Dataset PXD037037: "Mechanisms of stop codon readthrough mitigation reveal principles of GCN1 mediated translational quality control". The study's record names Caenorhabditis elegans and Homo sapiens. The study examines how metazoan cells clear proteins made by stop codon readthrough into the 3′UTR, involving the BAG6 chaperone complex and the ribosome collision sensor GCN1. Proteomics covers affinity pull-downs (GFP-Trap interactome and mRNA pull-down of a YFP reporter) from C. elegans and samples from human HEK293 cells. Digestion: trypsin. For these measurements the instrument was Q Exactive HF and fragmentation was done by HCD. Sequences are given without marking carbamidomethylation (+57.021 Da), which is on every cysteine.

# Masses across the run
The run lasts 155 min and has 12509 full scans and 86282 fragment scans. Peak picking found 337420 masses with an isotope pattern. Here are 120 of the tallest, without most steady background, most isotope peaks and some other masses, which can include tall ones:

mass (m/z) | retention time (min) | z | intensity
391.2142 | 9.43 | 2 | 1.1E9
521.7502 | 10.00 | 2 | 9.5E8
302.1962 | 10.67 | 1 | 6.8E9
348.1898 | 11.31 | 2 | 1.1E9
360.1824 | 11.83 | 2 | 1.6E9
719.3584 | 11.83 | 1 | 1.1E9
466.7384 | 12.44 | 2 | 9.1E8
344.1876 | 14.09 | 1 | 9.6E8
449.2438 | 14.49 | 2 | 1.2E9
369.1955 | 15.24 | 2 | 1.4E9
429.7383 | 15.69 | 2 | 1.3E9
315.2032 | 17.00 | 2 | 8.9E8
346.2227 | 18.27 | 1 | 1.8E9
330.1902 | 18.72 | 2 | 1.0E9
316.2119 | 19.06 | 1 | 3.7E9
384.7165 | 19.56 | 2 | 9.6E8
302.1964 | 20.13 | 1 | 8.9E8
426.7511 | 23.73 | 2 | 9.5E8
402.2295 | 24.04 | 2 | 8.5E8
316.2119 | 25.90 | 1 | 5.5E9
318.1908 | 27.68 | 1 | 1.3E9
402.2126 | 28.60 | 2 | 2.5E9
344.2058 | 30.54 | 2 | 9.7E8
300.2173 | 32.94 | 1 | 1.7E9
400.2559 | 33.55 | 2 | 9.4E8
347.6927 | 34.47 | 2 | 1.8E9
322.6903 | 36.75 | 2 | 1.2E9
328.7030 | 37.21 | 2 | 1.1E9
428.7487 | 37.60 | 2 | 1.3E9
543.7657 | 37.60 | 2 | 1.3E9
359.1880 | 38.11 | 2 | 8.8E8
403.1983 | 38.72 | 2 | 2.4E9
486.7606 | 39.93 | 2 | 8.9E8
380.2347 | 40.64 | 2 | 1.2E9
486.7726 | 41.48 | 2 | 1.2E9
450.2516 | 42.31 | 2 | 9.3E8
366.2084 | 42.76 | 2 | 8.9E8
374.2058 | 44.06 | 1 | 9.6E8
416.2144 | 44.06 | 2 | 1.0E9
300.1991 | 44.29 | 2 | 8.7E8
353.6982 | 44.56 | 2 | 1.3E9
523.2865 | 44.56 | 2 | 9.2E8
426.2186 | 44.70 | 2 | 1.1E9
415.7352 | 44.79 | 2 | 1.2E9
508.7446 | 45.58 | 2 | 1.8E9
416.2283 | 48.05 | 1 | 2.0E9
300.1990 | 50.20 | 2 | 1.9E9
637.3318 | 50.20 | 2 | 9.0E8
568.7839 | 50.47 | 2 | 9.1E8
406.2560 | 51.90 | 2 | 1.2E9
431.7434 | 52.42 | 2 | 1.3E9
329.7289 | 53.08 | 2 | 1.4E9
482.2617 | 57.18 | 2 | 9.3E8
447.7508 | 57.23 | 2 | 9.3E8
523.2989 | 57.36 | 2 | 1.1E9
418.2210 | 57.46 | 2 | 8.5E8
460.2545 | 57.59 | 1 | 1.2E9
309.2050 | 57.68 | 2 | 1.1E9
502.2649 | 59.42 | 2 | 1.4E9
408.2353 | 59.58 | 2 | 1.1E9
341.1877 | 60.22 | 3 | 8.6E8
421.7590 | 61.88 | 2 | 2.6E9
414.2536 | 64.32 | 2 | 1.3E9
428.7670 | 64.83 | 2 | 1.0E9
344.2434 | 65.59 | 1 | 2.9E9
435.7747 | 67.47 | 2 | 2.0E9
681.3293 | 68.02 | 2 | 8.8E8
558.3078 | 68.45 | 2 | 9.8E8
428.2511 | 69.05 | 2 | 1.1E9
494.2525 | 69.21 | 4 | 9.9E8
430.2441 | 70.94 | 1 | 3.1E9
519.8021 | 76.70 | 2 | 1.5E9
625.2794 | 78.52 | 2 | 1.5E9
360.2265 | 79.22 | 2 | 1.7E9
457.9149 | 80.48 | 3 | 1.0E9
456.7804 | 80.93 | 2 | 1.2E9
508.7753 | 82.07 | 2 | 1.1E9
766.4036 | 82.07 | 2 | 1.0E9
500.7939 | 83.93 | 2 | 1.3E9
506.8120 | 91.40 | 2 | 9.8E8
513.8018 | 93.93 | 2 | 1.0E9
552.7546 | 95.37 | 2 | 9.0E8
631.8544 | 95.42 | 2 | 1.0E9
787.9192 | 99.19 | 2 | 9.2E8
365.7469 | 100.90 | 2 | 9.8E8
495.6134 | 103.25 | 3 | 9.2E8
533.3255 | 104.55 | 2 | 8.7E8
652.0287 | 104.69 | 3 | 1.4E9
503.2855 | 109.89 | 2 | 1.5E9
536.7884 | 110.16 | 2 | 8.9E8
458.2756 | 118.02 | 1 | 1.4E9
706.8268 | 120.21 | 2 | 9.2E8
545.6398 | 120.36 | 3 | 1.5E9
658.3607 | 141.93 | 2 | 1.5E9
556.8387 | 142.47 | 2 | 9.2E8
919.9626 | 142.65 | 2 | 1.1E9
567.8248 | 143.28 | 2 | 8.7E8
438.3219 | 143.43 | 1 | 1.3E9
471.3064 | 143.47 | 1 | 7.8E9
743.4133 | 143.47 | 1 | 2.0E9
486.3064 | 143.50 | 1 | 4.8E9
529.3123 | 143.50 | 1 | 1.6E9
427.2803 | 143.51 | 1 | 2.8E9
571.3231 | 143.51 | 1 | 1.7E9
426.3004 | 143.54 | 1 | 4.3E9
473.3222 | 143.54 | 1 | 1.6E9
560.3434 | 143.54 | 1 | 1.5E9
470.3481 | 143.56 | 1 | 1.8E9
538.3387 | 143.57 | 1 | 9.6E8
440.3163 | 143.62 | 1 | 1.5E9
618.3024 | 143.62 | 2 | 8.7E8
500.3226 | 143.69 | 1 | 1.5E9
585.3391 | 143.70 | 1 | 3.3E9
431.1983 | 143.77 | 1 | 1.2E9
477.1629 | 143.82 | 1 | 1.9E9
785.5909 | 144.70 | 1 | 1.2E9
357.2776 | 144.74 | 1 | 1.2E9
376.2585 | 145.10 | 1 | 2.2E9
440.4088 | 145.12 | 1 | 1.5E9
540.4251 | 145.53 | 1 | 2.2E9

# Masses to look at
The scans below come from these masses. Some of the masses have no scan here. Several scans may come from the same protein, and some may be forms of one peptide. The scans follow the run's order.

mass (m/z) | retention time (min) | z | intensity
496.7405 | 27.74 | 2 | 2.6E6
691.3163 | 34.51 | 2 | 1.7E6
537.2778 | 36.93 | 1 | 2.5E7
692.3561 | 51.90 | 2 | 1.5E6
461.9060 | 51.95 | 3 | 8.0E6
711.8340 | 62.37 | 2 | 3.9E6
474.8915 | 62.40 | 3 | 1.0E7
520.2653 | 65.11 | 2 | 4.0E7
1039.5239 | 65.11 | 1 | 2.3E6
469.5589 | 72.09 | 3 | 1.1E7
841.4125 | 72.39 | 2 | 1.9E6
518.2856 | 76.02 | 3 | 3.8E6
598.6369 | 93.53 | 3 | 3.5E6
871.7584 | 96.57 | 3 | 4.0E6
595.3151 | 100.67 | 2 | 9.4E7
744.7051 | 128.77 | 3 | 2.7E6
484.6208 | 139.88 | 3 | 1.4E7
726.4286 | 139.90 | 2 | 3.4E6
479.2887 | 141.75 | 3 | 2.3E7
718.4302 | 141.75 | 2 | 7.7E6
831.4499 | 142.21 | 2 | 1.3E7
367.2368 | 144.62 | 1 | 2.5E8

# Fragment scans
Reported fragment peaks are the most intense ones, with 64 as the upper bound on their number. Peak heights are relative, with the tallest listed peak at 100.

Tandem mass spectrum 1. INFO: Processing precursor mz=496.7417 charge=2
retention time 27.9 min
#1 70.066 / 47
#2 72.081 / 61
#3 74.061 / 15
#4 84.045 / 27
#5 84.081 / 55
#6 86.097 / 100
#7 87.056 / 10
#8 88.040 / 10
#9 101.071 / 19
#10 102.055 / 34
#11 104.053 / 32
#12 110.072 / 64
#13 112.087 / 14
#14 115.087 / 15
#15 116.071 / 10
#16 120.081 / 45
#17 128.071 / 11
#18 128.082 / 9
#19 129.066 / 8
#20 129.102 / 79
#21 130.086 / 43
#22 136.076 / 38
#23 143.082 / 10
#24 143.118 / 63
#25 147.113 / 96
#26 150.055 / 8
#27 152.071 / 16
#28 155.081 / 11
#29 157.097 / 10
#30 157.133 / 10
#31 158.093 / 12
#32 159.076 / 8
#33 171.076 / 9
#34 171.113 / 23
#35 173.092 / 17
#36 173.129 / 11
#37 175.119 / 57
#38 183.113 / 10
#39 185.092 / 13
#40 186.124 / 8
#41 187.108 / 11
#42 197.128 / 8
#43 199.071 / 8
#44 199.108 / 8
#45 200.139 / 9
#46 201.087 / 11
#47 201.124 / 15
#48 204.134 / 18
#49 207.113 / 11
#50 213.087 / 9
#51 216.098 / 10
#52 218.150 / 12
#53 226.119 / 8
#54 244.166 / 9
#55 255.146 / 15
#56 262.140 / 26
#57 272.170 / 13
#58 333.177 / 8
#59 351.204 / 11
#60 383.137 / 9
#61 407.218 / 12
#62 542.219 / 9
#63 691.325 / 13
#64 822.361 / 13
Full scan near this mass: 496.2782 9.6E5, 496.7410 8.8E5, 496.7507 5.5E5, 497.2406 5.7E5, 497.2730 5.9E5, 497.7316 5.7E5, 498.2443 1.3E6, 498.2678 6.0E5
Peak assignments: 147.113 = y1 +K, 218.150 = y2 +A, 691.325 = y6, 822.361 = y7 +M, 171.113 = b2 +GI, 129.102 = y1-H2O, 130.086 = y1-NH3, 200.139 = y2-H2O, 201.124 = y2-NH3, 143.118 = a2, 84.045 = immonium E-H2O, 84.081 = immonium K-NH3, 86.097 = immonium L/I, 101.071 = immonium Q, 102.055 = immonium E, 104.053 = immonium M
Peptide: GIMSQEEAK
Estimated probability: 0.95
From: 6-phosphofructo-2-kinase domain-containing protein (pfkb-1.1, Q9N590)

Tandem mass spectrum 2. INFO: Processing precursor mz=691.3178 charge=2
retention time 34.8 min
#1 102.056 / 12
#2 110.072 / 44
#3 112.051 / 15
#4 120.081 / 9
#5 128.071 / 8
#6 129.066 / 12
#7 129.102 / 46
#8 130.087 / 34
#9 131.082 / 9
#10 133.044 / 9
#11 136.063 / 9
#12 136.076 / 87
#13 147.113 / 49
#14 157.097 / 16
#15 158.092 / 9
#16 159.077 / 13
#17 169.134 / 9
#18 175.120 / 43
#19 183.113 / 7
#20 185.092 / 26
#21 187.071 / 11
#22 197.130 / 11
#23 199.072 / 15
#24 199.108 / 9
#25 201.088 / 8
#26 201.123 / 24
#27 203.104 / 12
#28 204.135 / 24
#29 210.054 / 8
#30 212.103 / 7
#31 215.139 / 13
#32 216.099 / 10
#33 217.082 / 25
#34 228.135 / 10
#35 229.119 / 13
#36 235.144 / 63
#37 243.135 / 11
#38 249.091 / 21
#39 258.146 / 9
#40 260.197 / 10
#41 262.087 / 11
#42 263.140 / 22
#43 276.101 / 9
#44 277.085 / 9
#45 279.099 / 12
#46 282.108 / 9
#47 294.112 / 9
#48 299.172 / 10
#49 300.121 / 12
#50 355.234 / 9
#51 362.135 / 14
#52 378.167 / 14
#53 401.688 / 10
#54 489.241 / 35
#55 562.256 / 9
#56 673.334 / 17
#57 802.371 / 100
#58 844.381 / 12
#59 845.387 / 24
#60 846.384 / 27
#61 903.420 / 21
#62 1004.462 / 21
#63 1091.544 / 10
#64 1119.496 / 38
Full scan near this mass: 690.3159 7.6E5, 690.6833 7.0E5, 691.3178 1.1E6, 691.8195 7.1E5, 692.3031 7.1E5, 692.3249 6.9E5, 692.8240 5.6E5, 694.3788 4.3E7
Peak assignments: 175.120 = y1 +R, 489.241 = y4 +AQD, 802.371 = y7 +PTD, 401.688 = y7^2, 903.420 = y8 +T, 1004.462 = y9 +T, 1119.496 = y10 +D, 263.140 = b2 +VY, 378.167 = b3 +D, 158.092 = y1-NH3, 562.256 = b5-H2O, 235.144 = a2, 136.076 = immonium Y
Peptide: VYDTTPTDAQDR
Estimated probability: 0.99
From: Mesocentin (dig-1, Q09165)

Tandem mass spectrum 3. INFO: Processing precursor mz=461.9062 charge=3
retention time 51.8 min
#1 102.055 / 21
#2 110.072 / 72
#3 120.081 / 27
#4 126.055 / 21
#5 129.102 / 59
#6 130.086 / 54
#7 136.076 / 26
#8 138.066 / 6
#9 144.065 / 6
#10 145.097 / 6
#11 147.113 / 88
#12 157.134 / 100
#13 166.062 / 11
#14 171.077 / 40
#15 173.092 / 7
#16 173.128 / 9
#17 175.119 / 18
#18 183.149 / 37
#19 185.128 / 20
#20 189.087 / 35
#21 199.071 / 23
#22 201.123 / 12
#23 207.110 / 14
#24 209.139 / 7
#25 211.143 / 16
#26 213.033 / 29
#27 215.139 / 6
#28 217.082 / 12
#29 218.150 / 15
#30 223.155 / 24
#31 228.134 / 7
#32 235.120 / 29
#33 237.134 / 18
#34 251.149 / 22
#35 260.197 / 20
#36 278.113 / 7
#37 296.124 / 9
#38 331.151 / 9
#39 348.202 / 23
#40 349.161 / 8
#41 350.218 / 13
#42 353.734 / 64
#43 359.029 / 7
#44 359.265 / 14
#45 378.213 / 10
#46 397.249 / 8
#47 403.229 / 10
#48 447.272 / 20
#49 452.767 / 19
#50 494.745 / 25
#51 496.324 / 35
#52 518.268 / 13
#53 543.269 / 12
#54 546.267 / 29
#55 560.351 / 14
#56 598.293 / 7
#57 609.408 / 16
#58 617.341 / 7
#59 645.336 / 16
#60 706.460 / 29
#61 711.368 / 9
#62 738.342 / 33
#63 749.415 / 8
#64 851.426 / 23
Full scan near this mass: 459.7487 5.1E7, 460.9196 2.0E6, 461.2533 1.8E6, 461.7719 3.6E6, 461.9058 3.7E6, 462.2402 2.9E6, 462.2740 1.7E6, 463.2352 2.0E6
Peak assignments: 147.113 = y1 +K, 218.150 = y2 +A, 145.097 = y3^2 +A, 403.229 = y4 +N, 738.342 = y7 +GYD, 851.426 = y8 +I, 494.745 = y9^2 +H, 543.269 = y10^2 +P, 185.128 = b2 +AL, 129.102 = y1-H2O, 130.086 = y1-NH3, 201.123 = y2-NH3, 378.213 = b4-H2O, 157.134 = a2, 348.202 = int(PHI), 349.161 = int(NPH), 110.072 = immonium H, 136.076 = immonium Y
Peptide: ALNPHIGYDNAAK
Estimated probability: 0.99
From: Probable fumarate hydratase, mitochondrial (fum-1, O17214)

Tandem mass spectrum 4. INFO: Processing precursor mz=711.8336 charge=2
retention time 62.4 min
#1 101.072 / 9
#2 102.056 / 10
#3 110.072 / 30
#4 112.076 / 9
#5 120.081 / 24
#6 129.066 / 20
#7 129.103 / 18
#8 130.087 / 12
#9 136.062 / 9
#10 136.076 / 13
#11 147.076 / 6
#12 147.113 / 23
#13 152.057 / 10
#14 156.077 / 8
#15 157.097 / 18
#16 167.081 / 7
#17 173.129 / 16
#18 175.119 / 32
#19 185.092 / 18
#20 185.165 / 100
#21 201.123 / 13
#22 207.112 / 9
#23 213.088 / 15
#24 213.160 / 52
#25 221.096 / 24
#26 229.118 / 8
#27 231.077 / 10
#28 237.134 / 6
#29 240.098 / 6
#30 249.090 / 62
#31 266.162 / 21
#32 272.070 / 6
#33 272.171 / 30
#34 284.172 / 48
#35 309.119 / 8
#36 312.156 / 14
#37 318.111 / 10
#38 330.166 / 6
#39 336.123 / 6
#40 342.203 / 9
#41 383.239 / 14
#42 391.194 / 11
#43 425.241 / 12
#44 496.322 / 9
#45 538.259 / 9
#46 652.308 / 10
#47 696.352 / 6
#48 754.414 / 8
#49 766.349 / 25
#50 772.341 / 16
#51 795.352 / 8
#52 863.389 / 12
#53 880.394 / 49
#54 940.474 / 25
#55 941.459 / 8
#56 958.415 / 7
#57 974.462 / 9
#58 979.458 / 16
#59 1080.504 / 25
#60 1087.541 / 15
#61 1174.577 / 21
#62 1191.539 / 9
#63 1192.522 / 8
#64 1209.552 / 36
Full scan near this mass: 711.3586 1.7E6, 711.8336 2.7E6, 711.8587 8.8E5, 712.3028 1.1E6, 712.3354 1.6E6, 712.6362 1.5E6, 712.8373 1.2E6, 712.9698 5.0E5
Peak assignments: 147.113 = y1 +K, 284.172 = y2 +H, 383.239 = y3 +V, 496.322 = y4 +L, 754.414 = y6 +EE, 940.474 = y8 +GE, 1087.541 = y9 +F, 1174.577 = y10 +S, 249.090 = b2 +M[Oxidation]T, 336.123 = b3 +S, 129.103 = y1-H2O, 130.087 = y1-NH3, 266.162 = y2-H2O, 185.092 = b2-CH4SO, 231.077 = b2-H2O, 318.111 = b3-H2O, 221.096 = a2, 102.056 = immonium E, 110.072 = immonium H, 120.081 = immonium F
Peptide: M[Oxidation]TSFGEEELVHK
Estimated probability: 0.99
From: RING-type domain-containing protein (C18B12.4, Q9XX98)
Probably mixed in: LVETVNNNFSER (2+), giving 175.119 = y1, 213.160 = b2, 342.203 = b3, 391.194 = y3, 538.259 = y4, 652.308 = y5, 766.349 = y6, 880.394 = y7, 979.458 = y8, 1080.504 = y9, 1209.552 = y10

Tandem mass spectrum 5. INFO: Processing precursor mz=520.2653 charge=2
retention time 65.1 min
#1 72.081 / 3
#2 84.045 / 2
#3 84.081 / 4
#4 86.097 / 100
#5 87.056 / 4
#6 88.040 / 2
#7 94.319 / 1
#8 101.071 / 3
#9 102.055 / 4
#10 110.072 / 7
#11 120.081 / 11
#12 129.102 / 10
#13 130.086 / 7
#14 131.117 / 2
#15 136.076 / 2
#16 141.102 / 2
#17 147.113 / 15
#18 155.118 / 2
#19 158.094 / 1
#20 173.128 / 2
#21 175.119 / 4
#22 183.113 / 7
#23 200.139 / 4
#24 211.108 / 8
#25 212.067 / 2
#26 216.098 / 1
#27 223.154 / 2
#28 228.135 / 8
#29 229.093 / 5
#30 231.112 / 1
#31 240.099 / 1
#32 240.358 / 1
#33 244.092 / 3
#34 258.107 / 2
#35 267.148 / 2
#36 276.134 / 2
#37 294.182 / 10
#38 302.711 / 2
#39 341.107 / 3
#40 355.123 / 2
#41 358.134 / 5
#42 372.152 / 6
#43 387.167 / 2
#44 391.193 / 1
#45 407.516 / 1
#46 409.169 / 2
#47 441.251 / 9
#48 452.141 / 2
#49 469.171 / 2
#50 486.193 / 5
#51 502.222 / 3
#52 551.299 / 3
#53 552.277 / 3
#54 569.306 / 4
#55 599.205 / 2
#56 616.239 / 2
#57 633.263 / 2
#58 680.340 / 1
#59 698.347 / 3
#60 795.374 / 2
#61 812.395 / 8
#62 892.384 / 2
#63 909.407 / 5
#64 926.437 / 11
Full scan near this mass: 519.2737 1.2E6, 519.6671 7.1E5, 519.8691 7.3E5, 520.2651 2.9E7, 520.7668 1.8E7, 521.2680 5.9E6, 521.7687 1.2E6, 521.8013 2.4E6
Peak assignments: 147.113 = y1 +K, 294.182 = y2 +F, 441.251 = y3 +F, 569.306 = y4 +Q, 698.347 = y5 +E, 812.395 = y6 +N, 926.437 = y7 +N, 228.135 = b2 +IN, 129.102 = y1-H2O, 130.086 = y1-NH3, 551.299 = y4-H2O, 552.277 = y4-NH3, 680.340 = y5-H2O, 795.374 = y6-NH3, 909.407 = y7-NH3, 211.108 = b2-NH3, 200.139 = a2, 216.098 = int(NE-CO), 229.093 = int(NN), 240.099 = int(EQ-H2O), 244.092 = int(NE), 258.107 = int(EQ), 276.134 = int(QF), 358.134 = int(NNE), 372.152 = int(NEQ), 486.193 = int(NNEQ), 84.045 = immonium E-H2O, 84.081 = immonium K-NH3, 86.097 = immonium L/I, 87.056 = immonium N, 101.071 = immonium Q, 102.055 = immonium E, 120.081 = immonium F
Peptide: INNEQFFK
Estimated probability: 0.99
From: Xaa-Pro dipeptidase (CELE_K12C11.1, O44995)

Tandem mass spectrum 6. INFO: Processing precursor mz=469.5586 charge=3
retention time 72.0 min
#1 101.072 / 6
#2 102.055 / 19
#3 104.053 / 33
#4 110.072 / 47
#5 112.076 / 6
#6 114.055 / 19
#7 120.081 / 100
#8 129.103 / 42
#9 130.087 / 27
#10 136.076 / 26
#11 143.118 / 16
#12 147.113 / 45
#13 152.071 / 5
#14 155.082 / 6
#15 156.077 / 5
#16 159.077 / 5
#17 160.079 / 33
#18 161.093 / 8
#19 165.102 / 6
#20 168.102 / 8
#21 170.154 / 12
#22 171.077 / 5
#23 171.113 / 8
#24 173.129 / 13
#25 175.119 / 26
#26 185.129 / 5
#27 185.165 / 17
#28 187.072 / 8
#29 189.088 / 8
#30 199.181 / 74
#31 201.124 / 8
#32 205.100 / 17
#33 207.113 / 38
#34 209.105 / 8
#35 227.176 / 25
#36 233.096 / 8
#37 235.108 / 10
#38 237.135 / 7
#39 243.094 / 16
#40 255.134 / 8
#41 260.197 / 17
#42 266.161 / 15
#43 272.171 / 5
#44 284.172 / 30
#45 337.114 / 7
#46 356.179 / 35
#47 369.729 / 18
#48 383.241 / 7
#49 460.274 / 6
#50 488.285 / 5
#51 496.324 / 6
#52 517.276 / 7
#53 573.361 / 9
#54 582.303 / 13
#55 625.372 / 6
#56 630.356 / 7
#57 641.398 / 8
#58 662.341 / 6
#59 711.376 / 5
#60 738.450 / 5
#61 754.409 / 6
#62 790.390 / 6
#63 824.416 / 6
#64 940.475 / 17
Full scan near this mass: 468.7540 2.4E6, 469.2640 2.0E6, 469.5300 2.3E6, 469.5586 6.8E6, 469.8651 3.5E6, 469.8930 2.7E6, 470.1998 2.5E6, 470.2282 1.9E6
Relative to scan 4, the neutral mass is about 16.00 Da lighter. The peaks in common include scan 4's y1, y2, y3, y4, y6 and y8. Moved by the same mass: scan 4's b2 to 233.096.
Peak assignments: 147.113 = y1 +K, 284.172 = y2 +H, 383.241 = y3 +V, 496.324 = y4 +L, 625.372 = y5 +E, 754.409 = y6 +E, 940.475 = y8 +GE, 233.096 = b2 +MT, 129.103 = y1-H2O, 130.087 = y1-NH3, 266.161 = y2-H2O, 205.100 = a2, 102.055 = immonium E, 104.053 = immonium M, 110.072 = immonium H, 120.081 = immonium F
Peptide: MTSFGEEELVHK
Estimated probability: 0.99
From: RING-type domain-containing protein (C18B12.4, Q9XX98)

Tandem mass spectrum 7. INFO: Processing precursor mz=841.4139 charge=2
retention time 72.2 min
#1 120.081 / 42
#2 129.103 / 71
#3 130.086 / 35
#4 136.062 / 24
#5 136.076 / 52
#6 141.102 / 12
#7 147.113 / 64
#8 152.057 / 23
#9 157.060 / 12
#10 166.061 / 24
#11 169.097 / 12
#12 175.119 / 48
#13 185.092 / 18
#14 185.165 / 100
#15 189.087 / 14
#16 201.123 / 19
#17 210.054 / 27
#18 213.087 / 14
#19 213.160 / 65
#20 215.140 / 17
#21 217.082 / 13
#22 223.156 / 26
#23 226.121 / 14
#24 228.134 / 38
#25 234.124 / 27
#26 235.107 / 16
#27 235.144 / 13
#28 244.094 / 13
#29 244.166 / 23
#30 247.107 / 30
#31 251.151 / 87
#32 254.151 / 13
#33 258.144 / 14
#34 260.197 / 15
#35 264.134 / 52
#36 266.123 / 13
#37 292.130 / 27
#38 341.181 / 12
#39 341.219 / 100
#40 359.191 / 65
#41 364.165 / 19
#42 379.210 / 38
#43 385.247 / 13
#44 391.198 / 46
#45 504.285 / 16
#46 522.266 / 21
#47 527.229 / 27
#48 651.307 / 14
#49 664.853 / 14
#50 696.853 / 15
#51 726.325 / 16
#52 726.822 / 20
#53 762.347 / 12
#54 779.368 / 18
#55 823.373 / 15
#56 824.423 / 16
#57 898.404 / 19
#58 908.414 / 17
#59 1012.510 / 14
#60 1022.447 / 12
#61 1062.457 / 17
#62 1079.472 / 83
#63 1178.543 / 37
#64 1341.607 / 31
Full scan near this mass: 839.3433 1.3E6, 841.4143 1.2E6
Peak assignments: 147.113 = y1 +K, 522.266 = y4 +NNF, 651.307 = y5 +E, 779.368 = y6 +Q, 908.414 = y7 +E, 1022.447 = y8 +N, 1079.472 = y9 +G, 1178.543 = y10 +V, 1341.607 = y11 +Y, 213.160 = b2 +LV, 341.219 = b3 +Q, 504.285 = b4 +Y, 129.103 = y1-H2O, 130.086 = y1-NH3, 391.198 = y3-NH3, 762.347 = y6-NH3, 1062.457 = y9-NH3, 726.325 = y12-H2O^2, 726.822 = y12-NH3^2, 185.165 = a2, 228.134 = int(VQ), 244.094 = int(NE), 264.134 = int(QY-CO), 292.130 = int(QY), 120.081 = immonium F, 136.076 = immonium Y
Peptide: LVQYVGNEQENNFK
Estimated probability: 0.99
From: Nematode Specific Peptide family (nsph-1.2, O45708)

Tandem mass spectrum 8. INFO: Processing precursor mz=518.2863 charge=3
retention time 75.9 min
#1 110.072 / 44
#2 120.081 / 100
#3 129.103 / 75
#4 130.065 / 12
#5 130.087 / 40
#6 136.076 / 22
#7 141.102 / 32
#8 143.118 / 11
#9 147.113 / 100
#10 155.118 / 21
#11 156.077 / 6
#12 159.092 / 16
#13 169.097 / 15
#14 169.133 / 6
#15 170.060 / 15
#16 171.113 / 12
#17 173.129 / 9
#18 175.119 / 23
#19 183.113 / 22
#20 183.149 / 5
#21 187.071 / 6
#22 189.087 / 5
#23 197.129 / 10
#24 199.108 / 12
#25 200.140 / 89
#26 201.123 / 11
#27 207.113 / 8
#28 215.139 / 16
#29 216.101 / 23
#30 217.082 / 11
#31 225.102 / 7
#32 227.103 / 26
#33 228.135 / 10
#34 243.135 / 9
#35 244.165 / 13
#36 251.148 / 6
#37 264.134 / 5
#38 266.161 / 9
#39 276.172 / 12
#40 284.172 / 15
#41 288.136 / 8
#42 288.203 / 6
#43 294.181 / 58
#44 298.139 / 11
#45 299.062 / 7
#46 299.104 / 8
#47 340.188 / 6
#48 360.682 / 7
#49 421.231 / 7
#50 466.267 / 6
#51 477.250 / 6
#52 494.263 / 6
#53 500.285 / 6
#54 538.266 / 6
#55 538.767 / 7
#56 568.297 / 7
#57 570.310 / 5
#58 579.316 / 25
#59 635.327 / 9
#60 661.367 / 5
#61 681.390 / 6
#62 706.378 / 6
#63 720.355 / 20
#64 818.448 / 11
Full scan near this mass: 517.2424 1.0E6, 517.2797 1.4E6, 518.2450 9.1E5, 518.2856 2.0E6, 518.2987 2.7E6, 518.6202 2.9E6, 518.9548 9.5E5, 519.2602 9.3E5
Peak assignments: 147.113 = y1 +K, 284.172 = y2 +H, 421.231 = y3 +H, 568.297 = y4 +F, 681.390 = y5 +I, 818.448 = y6 +H, 466.267 = y7^2 +I, 579.316 = y9^2 +PE, 228.135 = b2 +NI, 129.103 = y1-H2O, 130.087 = y1-NH3, 266.161 = y2-H2O, 570.310 = y9-H2O^2, 200.140 = a2, 141.102 = int(PA-CO), 169.097 = int(PA), 199.108 = int(PE-CO), 215.139 = int(EI-CO), 227.103 = int(PE), 243.135 = int(EI), 251.148 = int(IH), 298.139 = int(APE), 340.188 = int(PEI), 110.072 = immonium H, 120.081 = immonium F
Peptide: NIPAPEIHIFHHK
Estimated probability: 0.99
From: D-aspartate oxidase 3 (ddo-3, O01739)

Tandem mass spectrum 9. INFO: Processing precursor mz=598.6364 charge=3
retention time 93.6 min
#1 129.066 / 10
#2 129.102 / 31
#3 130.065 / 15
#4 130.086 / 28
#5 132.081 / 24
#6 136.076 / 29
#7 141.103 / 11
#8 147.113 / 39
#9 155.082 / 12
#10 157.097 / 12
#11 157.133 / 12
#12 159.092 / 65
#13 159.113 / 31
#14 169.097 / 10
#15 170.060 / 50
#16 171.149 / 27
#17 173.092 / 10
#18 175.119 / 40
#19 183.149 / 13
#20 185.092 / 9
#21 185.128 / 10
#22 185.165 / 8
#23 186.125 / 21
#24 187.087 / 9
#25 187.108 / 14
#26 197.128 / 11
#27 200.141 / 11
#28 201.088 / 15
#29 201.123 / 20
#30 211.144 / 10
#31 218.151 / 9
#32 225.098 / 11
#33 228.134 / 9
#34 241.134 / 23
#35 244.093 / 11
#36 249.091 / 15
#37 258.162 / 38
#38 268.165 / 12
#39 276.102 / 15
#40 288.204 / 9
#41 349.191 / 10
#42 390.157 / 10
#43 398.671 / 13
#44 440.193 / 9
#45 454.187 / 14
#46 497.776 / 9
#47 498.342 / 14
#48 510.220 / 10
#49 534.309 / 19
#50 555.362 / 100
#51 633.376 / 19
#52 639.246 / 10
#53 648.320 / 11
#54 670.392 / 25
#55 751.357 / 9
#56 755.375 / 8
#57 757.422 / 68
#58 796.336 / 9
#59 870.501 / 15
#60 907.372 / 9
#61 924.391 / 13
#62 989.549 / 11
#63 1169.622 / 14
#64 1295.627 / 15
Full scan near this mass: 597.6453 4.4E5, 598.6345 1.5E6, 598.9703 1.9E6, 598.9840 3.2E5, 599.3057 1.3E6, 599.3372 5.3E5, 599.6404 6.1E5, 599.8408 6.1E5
Peak assignments: 175.119 = y1 +R, 288.204 = y2 +L, 498.342 = y4 +PL, 555.362 = y5 +G, 670.392 = y6 +D, 757.422 = y7 +S, 870.501 = y8 +L, 1169.622 = y11 +GNQ, 796.336 = b7, 398.671 = b7^2, 924.391 = b8 +Q, 390.157 = b7-NH3^2, 907.372 = b8-NH3, 454.187 = b8-NH3^2, 258.162 = a2, 268.165 = int(GPL), 159.092 = immonium W
Peptide: WVDSHGNQLSDGPLLR
Estimated probability: 0.99
From: Mesocentin (dig-1, Q09165)

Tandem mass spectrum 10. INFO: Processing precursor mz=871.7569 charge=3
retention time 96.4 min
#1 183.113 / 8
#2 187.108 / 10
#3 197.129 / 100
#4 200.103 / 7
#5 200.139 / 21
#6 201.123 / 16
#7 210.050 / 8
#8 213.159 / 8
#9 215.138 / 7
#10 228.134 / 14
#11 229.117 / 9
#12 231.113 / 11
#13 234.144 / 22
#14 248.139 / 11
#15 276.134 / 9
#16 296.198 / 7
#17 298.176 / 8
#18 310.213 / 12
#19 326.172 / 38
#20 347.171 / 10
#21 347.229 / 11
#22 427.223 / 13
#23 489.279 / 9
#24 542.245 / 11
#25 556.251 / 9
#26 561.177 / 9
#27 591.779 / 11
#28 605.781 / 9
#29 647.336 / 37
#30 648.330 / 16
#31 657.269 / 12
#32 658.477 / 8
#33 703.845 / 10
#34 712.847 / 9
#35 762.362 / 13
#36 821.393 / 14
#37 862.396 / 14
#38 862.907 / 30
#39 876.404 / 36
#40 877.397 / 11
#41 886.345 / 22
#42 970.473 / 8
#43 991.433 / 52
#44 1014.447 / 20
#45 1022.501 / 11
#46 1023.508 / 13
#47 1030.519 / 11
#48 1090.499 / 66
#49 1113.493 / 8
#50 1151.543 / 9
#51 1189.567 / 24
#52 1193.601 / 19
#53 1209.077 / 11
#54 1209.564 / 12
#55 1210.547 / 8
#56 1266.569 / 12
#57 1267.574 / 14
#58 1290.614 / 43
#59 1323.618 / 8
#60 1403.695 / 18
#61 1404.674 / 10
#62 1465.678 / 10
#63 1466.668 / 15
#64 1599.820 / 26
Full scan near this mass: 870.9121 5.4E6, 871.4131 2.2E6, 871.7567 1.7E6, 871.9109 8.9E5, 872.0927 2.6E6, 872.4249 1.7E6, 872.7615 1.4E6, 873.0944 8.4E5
Peak assignments: 234.144 = y2 +SK, 347.229 = y3 +L, 647.336 = y6 +GNE, 762.362 = y7 +D, 876.404 = y8 +N, 991.433 = y9 +D, 1090.499 = y10 +V, 1189.567 = y11 +V, 1290.614 = y12 +T, 1403.695 = y13 +I, 1599.820 = y15 +PV, 1209.077 = y22^2, 197.129 = b2 +PV, 326.172 = b3 +E, 427.223 = b4 +T, 542.245 = b5 +D, 657.269 = b6 +D, 886.345 = b8 +ND, 1014.447 = b9 +K, 556.251 = b10^2 +P, 1210.547 = b11 +V, 605.781 = b11^2, 712.847 = b13^2 +IT, 970.473 = y18-NH3^2, 703.845 = b13-H2O^2, 298.176 = a3, 183.113 = int(TV-H2O), 201.123 = int(TV), 213.159 = int(VI), 215.138 = int(IT), 229.117 = int(VE), 310.213 = int(PVI)
Peptide: PVETDDNDKPVITVVDNDGNELSK
Estimated probability: 0.99
From: Mesocentin (dig-1, Q09165)

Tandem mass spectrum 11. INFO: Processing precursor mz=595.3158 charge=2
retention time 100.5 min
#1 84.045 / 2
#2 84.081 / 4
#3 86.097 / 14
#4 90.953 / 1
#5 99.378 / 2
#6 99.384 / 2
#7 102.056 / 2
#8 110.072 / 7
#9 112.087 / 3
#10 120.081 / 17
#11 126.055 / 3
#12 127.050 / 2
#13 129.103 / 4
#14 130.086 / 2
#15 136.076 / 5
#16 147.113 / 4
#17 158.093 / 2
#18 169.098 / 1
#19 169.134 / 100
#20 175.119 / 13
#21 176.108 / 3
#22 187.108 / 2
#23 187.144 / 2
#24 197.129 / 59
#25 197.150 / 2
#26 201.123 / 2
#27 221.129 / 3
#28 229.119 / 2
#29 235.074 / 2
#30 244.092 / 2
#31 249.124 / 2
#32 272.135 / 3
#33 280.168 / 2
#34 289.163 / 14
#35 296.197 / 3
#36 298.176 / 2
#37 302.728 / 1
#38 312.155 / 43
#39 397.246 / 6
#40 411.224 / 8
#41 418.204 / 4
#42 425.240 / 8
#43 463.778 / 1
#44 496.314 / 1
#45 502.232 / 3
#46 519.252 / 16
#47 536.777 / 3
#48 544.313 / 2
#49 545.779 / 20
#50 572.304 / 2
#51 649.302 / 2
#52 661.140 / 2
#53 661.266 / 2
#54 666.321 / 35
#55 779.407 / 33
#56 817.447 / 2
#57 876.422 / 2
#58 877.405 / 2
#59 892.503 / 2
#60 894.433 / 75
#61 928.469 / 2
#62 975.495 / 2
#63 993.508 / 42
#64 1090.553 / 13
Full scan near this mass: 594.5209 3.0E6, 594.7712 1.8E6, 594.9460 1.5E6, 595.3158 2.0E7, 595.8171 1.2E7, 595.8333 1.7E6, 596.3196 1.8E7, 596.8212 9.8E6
Peak assignments: 175.119 = y1 +R, 289.163 = y2 +N, 418.204 = y3 +E, 519.252 = y4 +T, 666.321 = y5 +F, 779.407 = y6 +L, 894.433 = y7 +D, 993.508 = y8 +V, 1090.553 = y9 +P, 545.779 = y9^2, 197.129 = b2 +VP, 296.197 = b3 +V, 411.224 = b4 +D, 158.093 = y1-NH3, 272.135 = y2-NH3, 876.422 = y7-H2O, 877.405 = y7-NH3, 975.495 = y8-H2O, 536.777 = y9-H2O^2, 169.134 = a2, 201.123 = int(DL-CO), 221.129 = int(FT-CO), 229.119 = int(DL), 244.092 = int(EN), 249.124 = int(FT), 312.155 = int(PVD), 425.240 = int(PVDL), 572.304 = int(PVDLF), 84.045 = immonium E-H2O, 86.097 = immonium L/I, 102.056 = immonium E, 112.087 = immonium R-NH3, 120.081 = immonium F
Peptide: VPVDLFTENR
Estimated probability: 0.99
From: Xaa-Pro dipeptidase (CELE_K12C11.1, O44995)

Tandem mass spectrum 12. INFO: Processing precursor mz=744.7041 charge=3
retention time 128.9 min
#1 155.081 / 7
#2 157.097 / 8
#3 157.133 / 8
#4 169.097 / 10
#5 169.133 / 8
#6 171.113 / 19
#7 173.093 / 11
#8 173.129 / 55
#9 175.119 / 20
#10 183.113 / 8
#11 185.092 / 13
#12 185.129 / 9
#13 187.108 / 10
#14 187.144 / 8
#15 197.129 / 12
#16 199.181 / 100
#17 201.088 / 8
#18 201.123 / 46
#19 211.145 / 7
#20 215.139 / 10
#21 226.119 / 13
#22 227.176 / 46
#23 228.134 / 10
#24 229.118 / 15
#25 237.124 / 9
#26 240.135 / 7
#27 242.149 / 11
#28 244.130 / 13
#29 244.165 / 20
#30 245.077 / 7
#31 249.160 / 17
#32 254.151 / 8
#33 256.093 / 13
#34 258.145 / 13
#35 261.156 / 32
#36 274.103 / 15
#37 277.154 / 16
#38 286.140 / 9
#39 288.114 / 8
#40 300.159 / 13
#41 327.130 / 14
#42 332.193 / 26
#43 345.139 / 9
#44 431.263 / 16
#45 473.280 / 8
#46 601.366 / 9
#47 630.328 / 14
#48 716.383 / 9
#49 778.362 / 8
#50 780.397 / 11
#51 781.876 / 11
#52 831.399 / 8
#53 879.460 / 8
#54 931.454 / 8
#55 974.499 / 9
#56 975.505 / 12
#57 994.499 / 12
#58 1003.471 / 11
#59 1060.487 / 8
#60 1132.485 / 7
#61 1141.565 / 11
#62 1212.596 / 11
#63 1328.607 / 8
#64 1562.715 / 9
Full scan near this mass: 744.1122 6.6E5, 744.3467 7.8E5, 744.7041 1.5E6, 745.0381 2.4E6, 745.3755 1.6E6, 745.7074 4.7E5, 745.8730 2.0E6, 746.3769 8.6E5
Peak assignments: 261.156 = y2 +NK, 332.193 = y3 +A, 431.263 = y4 +V, 601.366 = y6 +GI, 716.383 = y7 +D, 975.505 = y9 +CV, 1328.607 = y12 +TDH, 1562.715 = y14 +SF, 781.876 = y14^2, 831.399 = y15^2 +V, 1003.471 = y19^2, 227.176 = b2 +LL, 244.130 = y2-NH3, 199.181 = a2, 240.135 = int(SAV-H2O), 256.093 = int(ADS-H2O), 258.145 = int(SAV), 274.103 = int(ADS), 286.140 = int(DGI), 345.139 = int(ADSA)
Peptide: LLADSAVSFTDHCVDGIVANK
Estimated probability: 0.99
From: Probable fumarate hydratase, mitochondrial (fum-1, O17214)

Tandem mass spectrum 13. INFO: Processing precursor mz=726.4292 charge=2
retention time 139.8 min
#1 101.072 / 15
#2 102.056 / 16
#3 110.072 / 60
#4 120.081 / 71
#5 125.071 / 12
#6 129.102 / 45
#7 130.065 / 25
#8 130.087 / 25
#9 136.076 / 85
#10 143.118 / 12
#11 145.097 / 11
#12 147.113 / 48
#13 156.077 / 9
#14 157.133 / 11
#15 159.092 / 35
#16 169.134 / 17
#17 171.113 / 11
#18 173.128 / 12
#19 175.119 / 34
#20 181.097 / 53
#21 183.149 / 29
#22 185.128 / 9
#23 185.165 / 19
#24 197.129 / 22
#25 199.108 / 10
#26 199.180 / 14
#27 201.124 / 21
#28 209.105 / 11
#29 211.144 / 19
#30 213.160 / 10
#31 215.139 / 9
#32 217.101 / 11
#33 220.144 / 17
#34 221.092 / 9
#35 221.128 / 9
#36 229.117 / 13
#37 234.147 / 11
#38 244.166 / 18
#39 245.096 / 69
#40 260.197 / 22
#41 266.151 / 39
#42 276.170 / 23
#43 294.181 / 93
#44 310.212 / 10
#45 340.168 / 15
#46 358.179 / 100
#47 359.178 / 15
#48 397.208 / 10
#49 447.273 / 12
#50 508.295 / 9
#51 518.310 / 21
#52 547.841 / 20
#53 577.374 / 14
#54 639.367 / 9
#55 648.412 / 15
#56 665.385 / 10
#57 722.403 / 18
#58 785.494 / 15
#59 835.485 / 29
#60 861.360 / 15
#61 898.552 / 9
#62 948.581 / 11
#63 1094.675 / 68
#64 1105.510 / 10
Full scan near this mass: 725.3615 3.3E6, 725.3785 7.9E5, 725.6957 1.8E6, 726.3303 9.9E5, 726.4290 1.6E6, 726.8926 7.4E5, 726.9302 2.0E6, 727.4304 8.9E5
Peak assignments: 147.113 = y1 +K, 260.197 = y2 +L, 577.374 = y5 +FGI, 648.412 = y6 +A, 898.552 = y8 +IH, 1094.675 = y10 +PV, 547.841 = y10^2, 245.096 = b2 +M[Oxidation]P, 358.179 = b3 +I, 129.102 = y1-H2O, 130.087 = y1-NH3, 181.097 = b2-CH4SO, 294.181 = b3-CH4SO, 340.168 = b3-H2O, 217.101 = a2, 310.212 = int(IPV), 447.273 = int(PVIH), 518.310 = int(PVIHA), 110.072 = immonium H, 120.081 = immonium F
Peptide: M[Oxidation]PIPVIHAFGILK
Estimated probability: 0.99
From: Probable fumarate hydratase, mitochondrial (fum-1, O17214)

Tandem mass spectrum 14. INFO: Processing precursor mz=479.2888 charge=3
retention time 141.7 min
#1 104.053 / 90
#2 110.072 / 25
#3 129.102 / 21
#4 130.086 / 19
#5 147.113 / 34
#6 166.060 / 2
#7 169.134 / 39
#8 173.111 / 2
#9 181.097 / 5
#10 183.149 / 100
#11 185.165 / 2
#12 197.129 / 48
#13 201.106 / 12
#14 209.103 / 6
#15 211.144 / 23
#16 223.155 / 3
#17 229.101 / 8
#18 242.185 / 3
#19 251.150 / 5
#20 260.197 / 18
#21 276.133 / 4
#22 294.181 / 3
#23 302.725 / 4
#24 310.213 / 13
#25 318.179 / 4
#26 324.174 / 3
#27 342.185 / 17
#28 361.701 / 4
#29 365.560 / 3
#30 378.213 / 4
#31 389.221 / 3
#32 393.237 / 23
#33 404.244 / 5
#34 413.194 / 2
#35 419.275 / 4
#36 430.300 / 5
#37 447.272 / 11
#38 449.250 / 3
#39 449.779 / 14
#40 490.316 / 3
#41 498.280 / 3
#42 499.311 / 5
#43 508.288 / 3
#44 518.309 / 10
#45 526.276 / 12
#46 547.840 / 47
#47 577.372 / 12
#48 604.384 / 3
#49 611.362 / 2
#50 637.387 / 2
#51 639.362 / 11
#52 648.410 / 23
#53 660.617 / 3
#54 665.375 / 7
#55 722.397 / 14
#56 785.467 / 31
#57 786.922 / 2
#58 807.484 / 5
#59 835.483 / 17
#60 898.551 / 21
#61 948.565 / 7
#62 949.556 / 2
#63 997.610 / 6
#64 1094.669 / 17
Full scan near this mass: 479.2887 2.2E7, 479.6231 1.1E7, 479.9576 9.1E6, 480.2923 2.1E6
Against scan 13, the neutral mass is about 16.00 Da lighter. Shared peaks include scan 13's y1, y2, y5, y6, y8, y10 and y10^2. Moved by the same mass: that scan's b2 to 229.101, b3 to 342.185.
Peak assignments: 147.113 = y1 +K, 260.197 = y2 +L, 430.300 = y4 +GI, 577.372 = y5 +F, 648.410 = y6 +A, 785.467 = y7 +H, 393.237 = y7^2, 898.551 = y8 +I, 449.779 = y8^2, 997.610 = y9 +V, 499.311 = y9^2, 1094.669 = y10 +P, 547.840 = y10^2, 365.560 = y10^3, 604.384 = y11^2 +I, 229.101 = b2 +MP, 342.185 = b3 +I, 129.102 = y1-H2O, 130.086 = y1-NH3, 242.185 = y2-H2O, 324.174 = b3-H2O, 201.106 = a2, 169.134 = int(PV-CO), 183.149 = int(PI-CO), 197.129 = int(PV), 209.103 = int(HA), 211.144 = int(PI), 223.155 = int(IH-CO), 251.150 = int(IH), 276.133 = int(AFG), 310.213 = int(IPV), 318.179 = int(FGI), 389.221 = int(AFGI), 413.194 = int(HAFG), 447.272 = int(PVIH), 518.309 = int(PVIHA), 665.375 = int(PVIHAF), 104.053 = immonium M, 110.072 = immonium H
Peptide: MPIPVIHAFGILK
Estimated probability: 0.99
From: Probable fumarate hydratase, mitochondrial (fum-1, O17214)

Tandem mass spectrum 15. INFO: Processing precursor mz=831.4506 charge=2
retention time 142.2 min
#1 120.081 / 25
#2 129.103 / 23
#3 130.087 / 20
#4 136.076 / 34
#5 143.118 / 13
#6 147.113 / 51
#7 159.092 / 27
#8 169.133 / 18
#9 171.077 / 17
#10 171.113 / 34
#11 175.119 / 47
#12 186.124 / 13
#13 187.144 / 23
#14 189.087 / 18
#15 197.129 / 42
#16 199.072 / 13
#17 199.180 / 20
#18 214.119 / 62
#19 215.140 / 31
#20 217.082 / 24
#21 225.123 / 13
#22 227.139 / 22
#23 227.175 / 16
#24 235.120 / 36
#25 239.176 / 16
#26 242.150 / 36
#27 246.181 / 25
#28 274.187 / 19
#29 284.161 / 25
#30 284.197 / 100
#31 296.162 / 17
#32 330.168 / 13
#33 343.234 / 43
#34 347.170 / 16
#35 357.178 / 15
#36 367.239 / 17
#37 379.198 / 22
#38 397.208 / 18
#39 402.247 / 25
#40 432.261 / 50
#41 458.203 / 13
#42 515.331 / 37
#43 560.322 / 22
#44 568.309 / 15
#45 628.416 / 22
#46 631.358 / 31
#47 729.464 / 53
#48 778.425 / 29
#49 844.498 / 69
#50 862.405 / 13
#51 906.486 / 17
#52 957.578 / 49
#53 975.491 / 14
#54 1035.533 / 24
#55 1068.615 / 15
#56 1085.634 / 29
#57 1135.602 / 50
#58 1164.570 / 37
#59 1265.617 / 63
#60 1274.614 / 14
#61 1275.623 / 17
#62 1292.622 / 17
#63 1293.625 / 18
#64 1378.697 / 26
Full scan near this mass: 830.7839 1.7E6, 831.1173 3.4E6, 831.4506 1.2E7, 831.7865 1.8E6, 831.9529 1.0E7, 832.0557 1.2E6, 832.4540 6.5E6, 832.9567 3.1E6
Peak assignments: 147.113 = y1 +K, 246.181 = y2 +V, 432.261 = y3 +W, 560.322 = y4 +Q, 631.358 = y5 +A, 778.425 = y6 +F, 906.486 = y7 +Q, 1035.533 = y8 +E, 1164.570 = y9 +E, 1265.617 = y10 +T, 1378.697 = y11 +L, 171.113 = b2 +LG, 284.197 = b3 +I, 129.103 = y1-H2O, 130.087 = y1-NH3, 143.118 = a2, 347.170 = int(QFA), 120.081 = immonium F, 159.092 = immonium W
Peptide: LGILTEEQFAQWVK
Estimated probability: 0.99
From: Probable fumarate hydratase, mitochondrial (fum-1, O17214)

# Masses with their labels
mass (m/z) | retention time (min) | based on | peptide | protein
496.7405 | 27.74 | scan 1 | GIMSQEEAK | pfkb-1.1
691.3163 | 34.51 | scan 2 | VYDTTPTDAQDR | dig-1
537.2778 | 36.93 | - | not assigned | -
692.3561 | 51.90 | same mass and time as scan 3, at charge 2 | ALNPHIGYDNAAK | fum-1
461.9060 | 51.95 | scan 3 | ALNPHIGYDNAAK | fum-1
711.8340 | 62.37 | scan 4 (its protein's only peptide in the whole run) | M[Oxidation]TSFGEEELVHK | C18B12.4 (rests on one peptide)
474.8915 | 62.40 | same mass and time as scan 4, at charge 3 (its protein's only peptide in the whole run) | M[Oxidation]TSFGEEELVHK | C18B12.4 (rests on one peptide)
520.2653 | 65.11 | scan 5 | INNEQFFK | Xaa-Pro dipeptidase (O44995)
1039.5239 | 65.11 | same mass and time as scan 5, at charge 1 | INNEQFFK | Xaa-Pro dipeptidase (O44995)
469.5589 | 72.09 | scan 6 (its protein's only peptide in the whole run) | MTSFGEEELVHK | C18B12.4 (rests on one peptide)
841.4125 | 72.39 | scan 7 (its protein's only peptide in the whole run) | LVQYVGNEQENNFK | nsph-1.2 (rests on one peptide)
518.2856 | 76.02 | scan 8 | NIPAPEIHIFHHK | ddo-3
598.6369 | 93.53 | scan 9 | WVDSHGNQLSDGPLLR | dig-1
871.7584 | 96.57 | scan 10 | PVETDDNDKPVITVVDNDGNELSK | dig-1
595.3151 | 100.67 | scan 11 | VPVDLFTENR | Xaa-Pro dipeptidase (O44995)
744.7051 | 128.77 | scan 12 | LLADSAVSFTDHCVDGIVANK | fum-1
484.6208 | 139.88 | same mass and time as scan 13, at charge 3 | M[Oxidation]PIPVIHAFGILK | fum-1
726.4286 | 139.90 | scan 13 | M[Oxidation]PIPVIHAFGILK | fum-1
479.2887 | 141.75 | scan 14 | MPIPVIHAFGILK | fum-1
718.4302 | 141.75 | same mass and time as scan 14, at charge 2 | MPIPVIHAFGILK | fum-1
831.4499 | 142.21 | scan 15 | LGILTEEQFAQWVK | fum-1
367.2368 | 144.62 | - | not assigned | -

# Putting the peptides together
- Scans 2, 9 and 10: 3 peptides of Mesocentin (dig-1, Q09165). These scans cover residues 733-744, 1535-1550 and 6826-6849 of its 13100 residues.
- Scans 3, 12, 13, 14 and 15: 4 peptides of Probable fumarate hydratase, mitochondrial (fum-1, O17214). These scans cover residues 79-91, 413-433, 449-461 and 480-493 of its 501 residues.
- Scans 5 and 11: 2 peptides of Xaa-Pro dipeptidase (CELE_K12C11.1, O44995). These scans cover residues 12-21 and 105-112 of its 498 residues.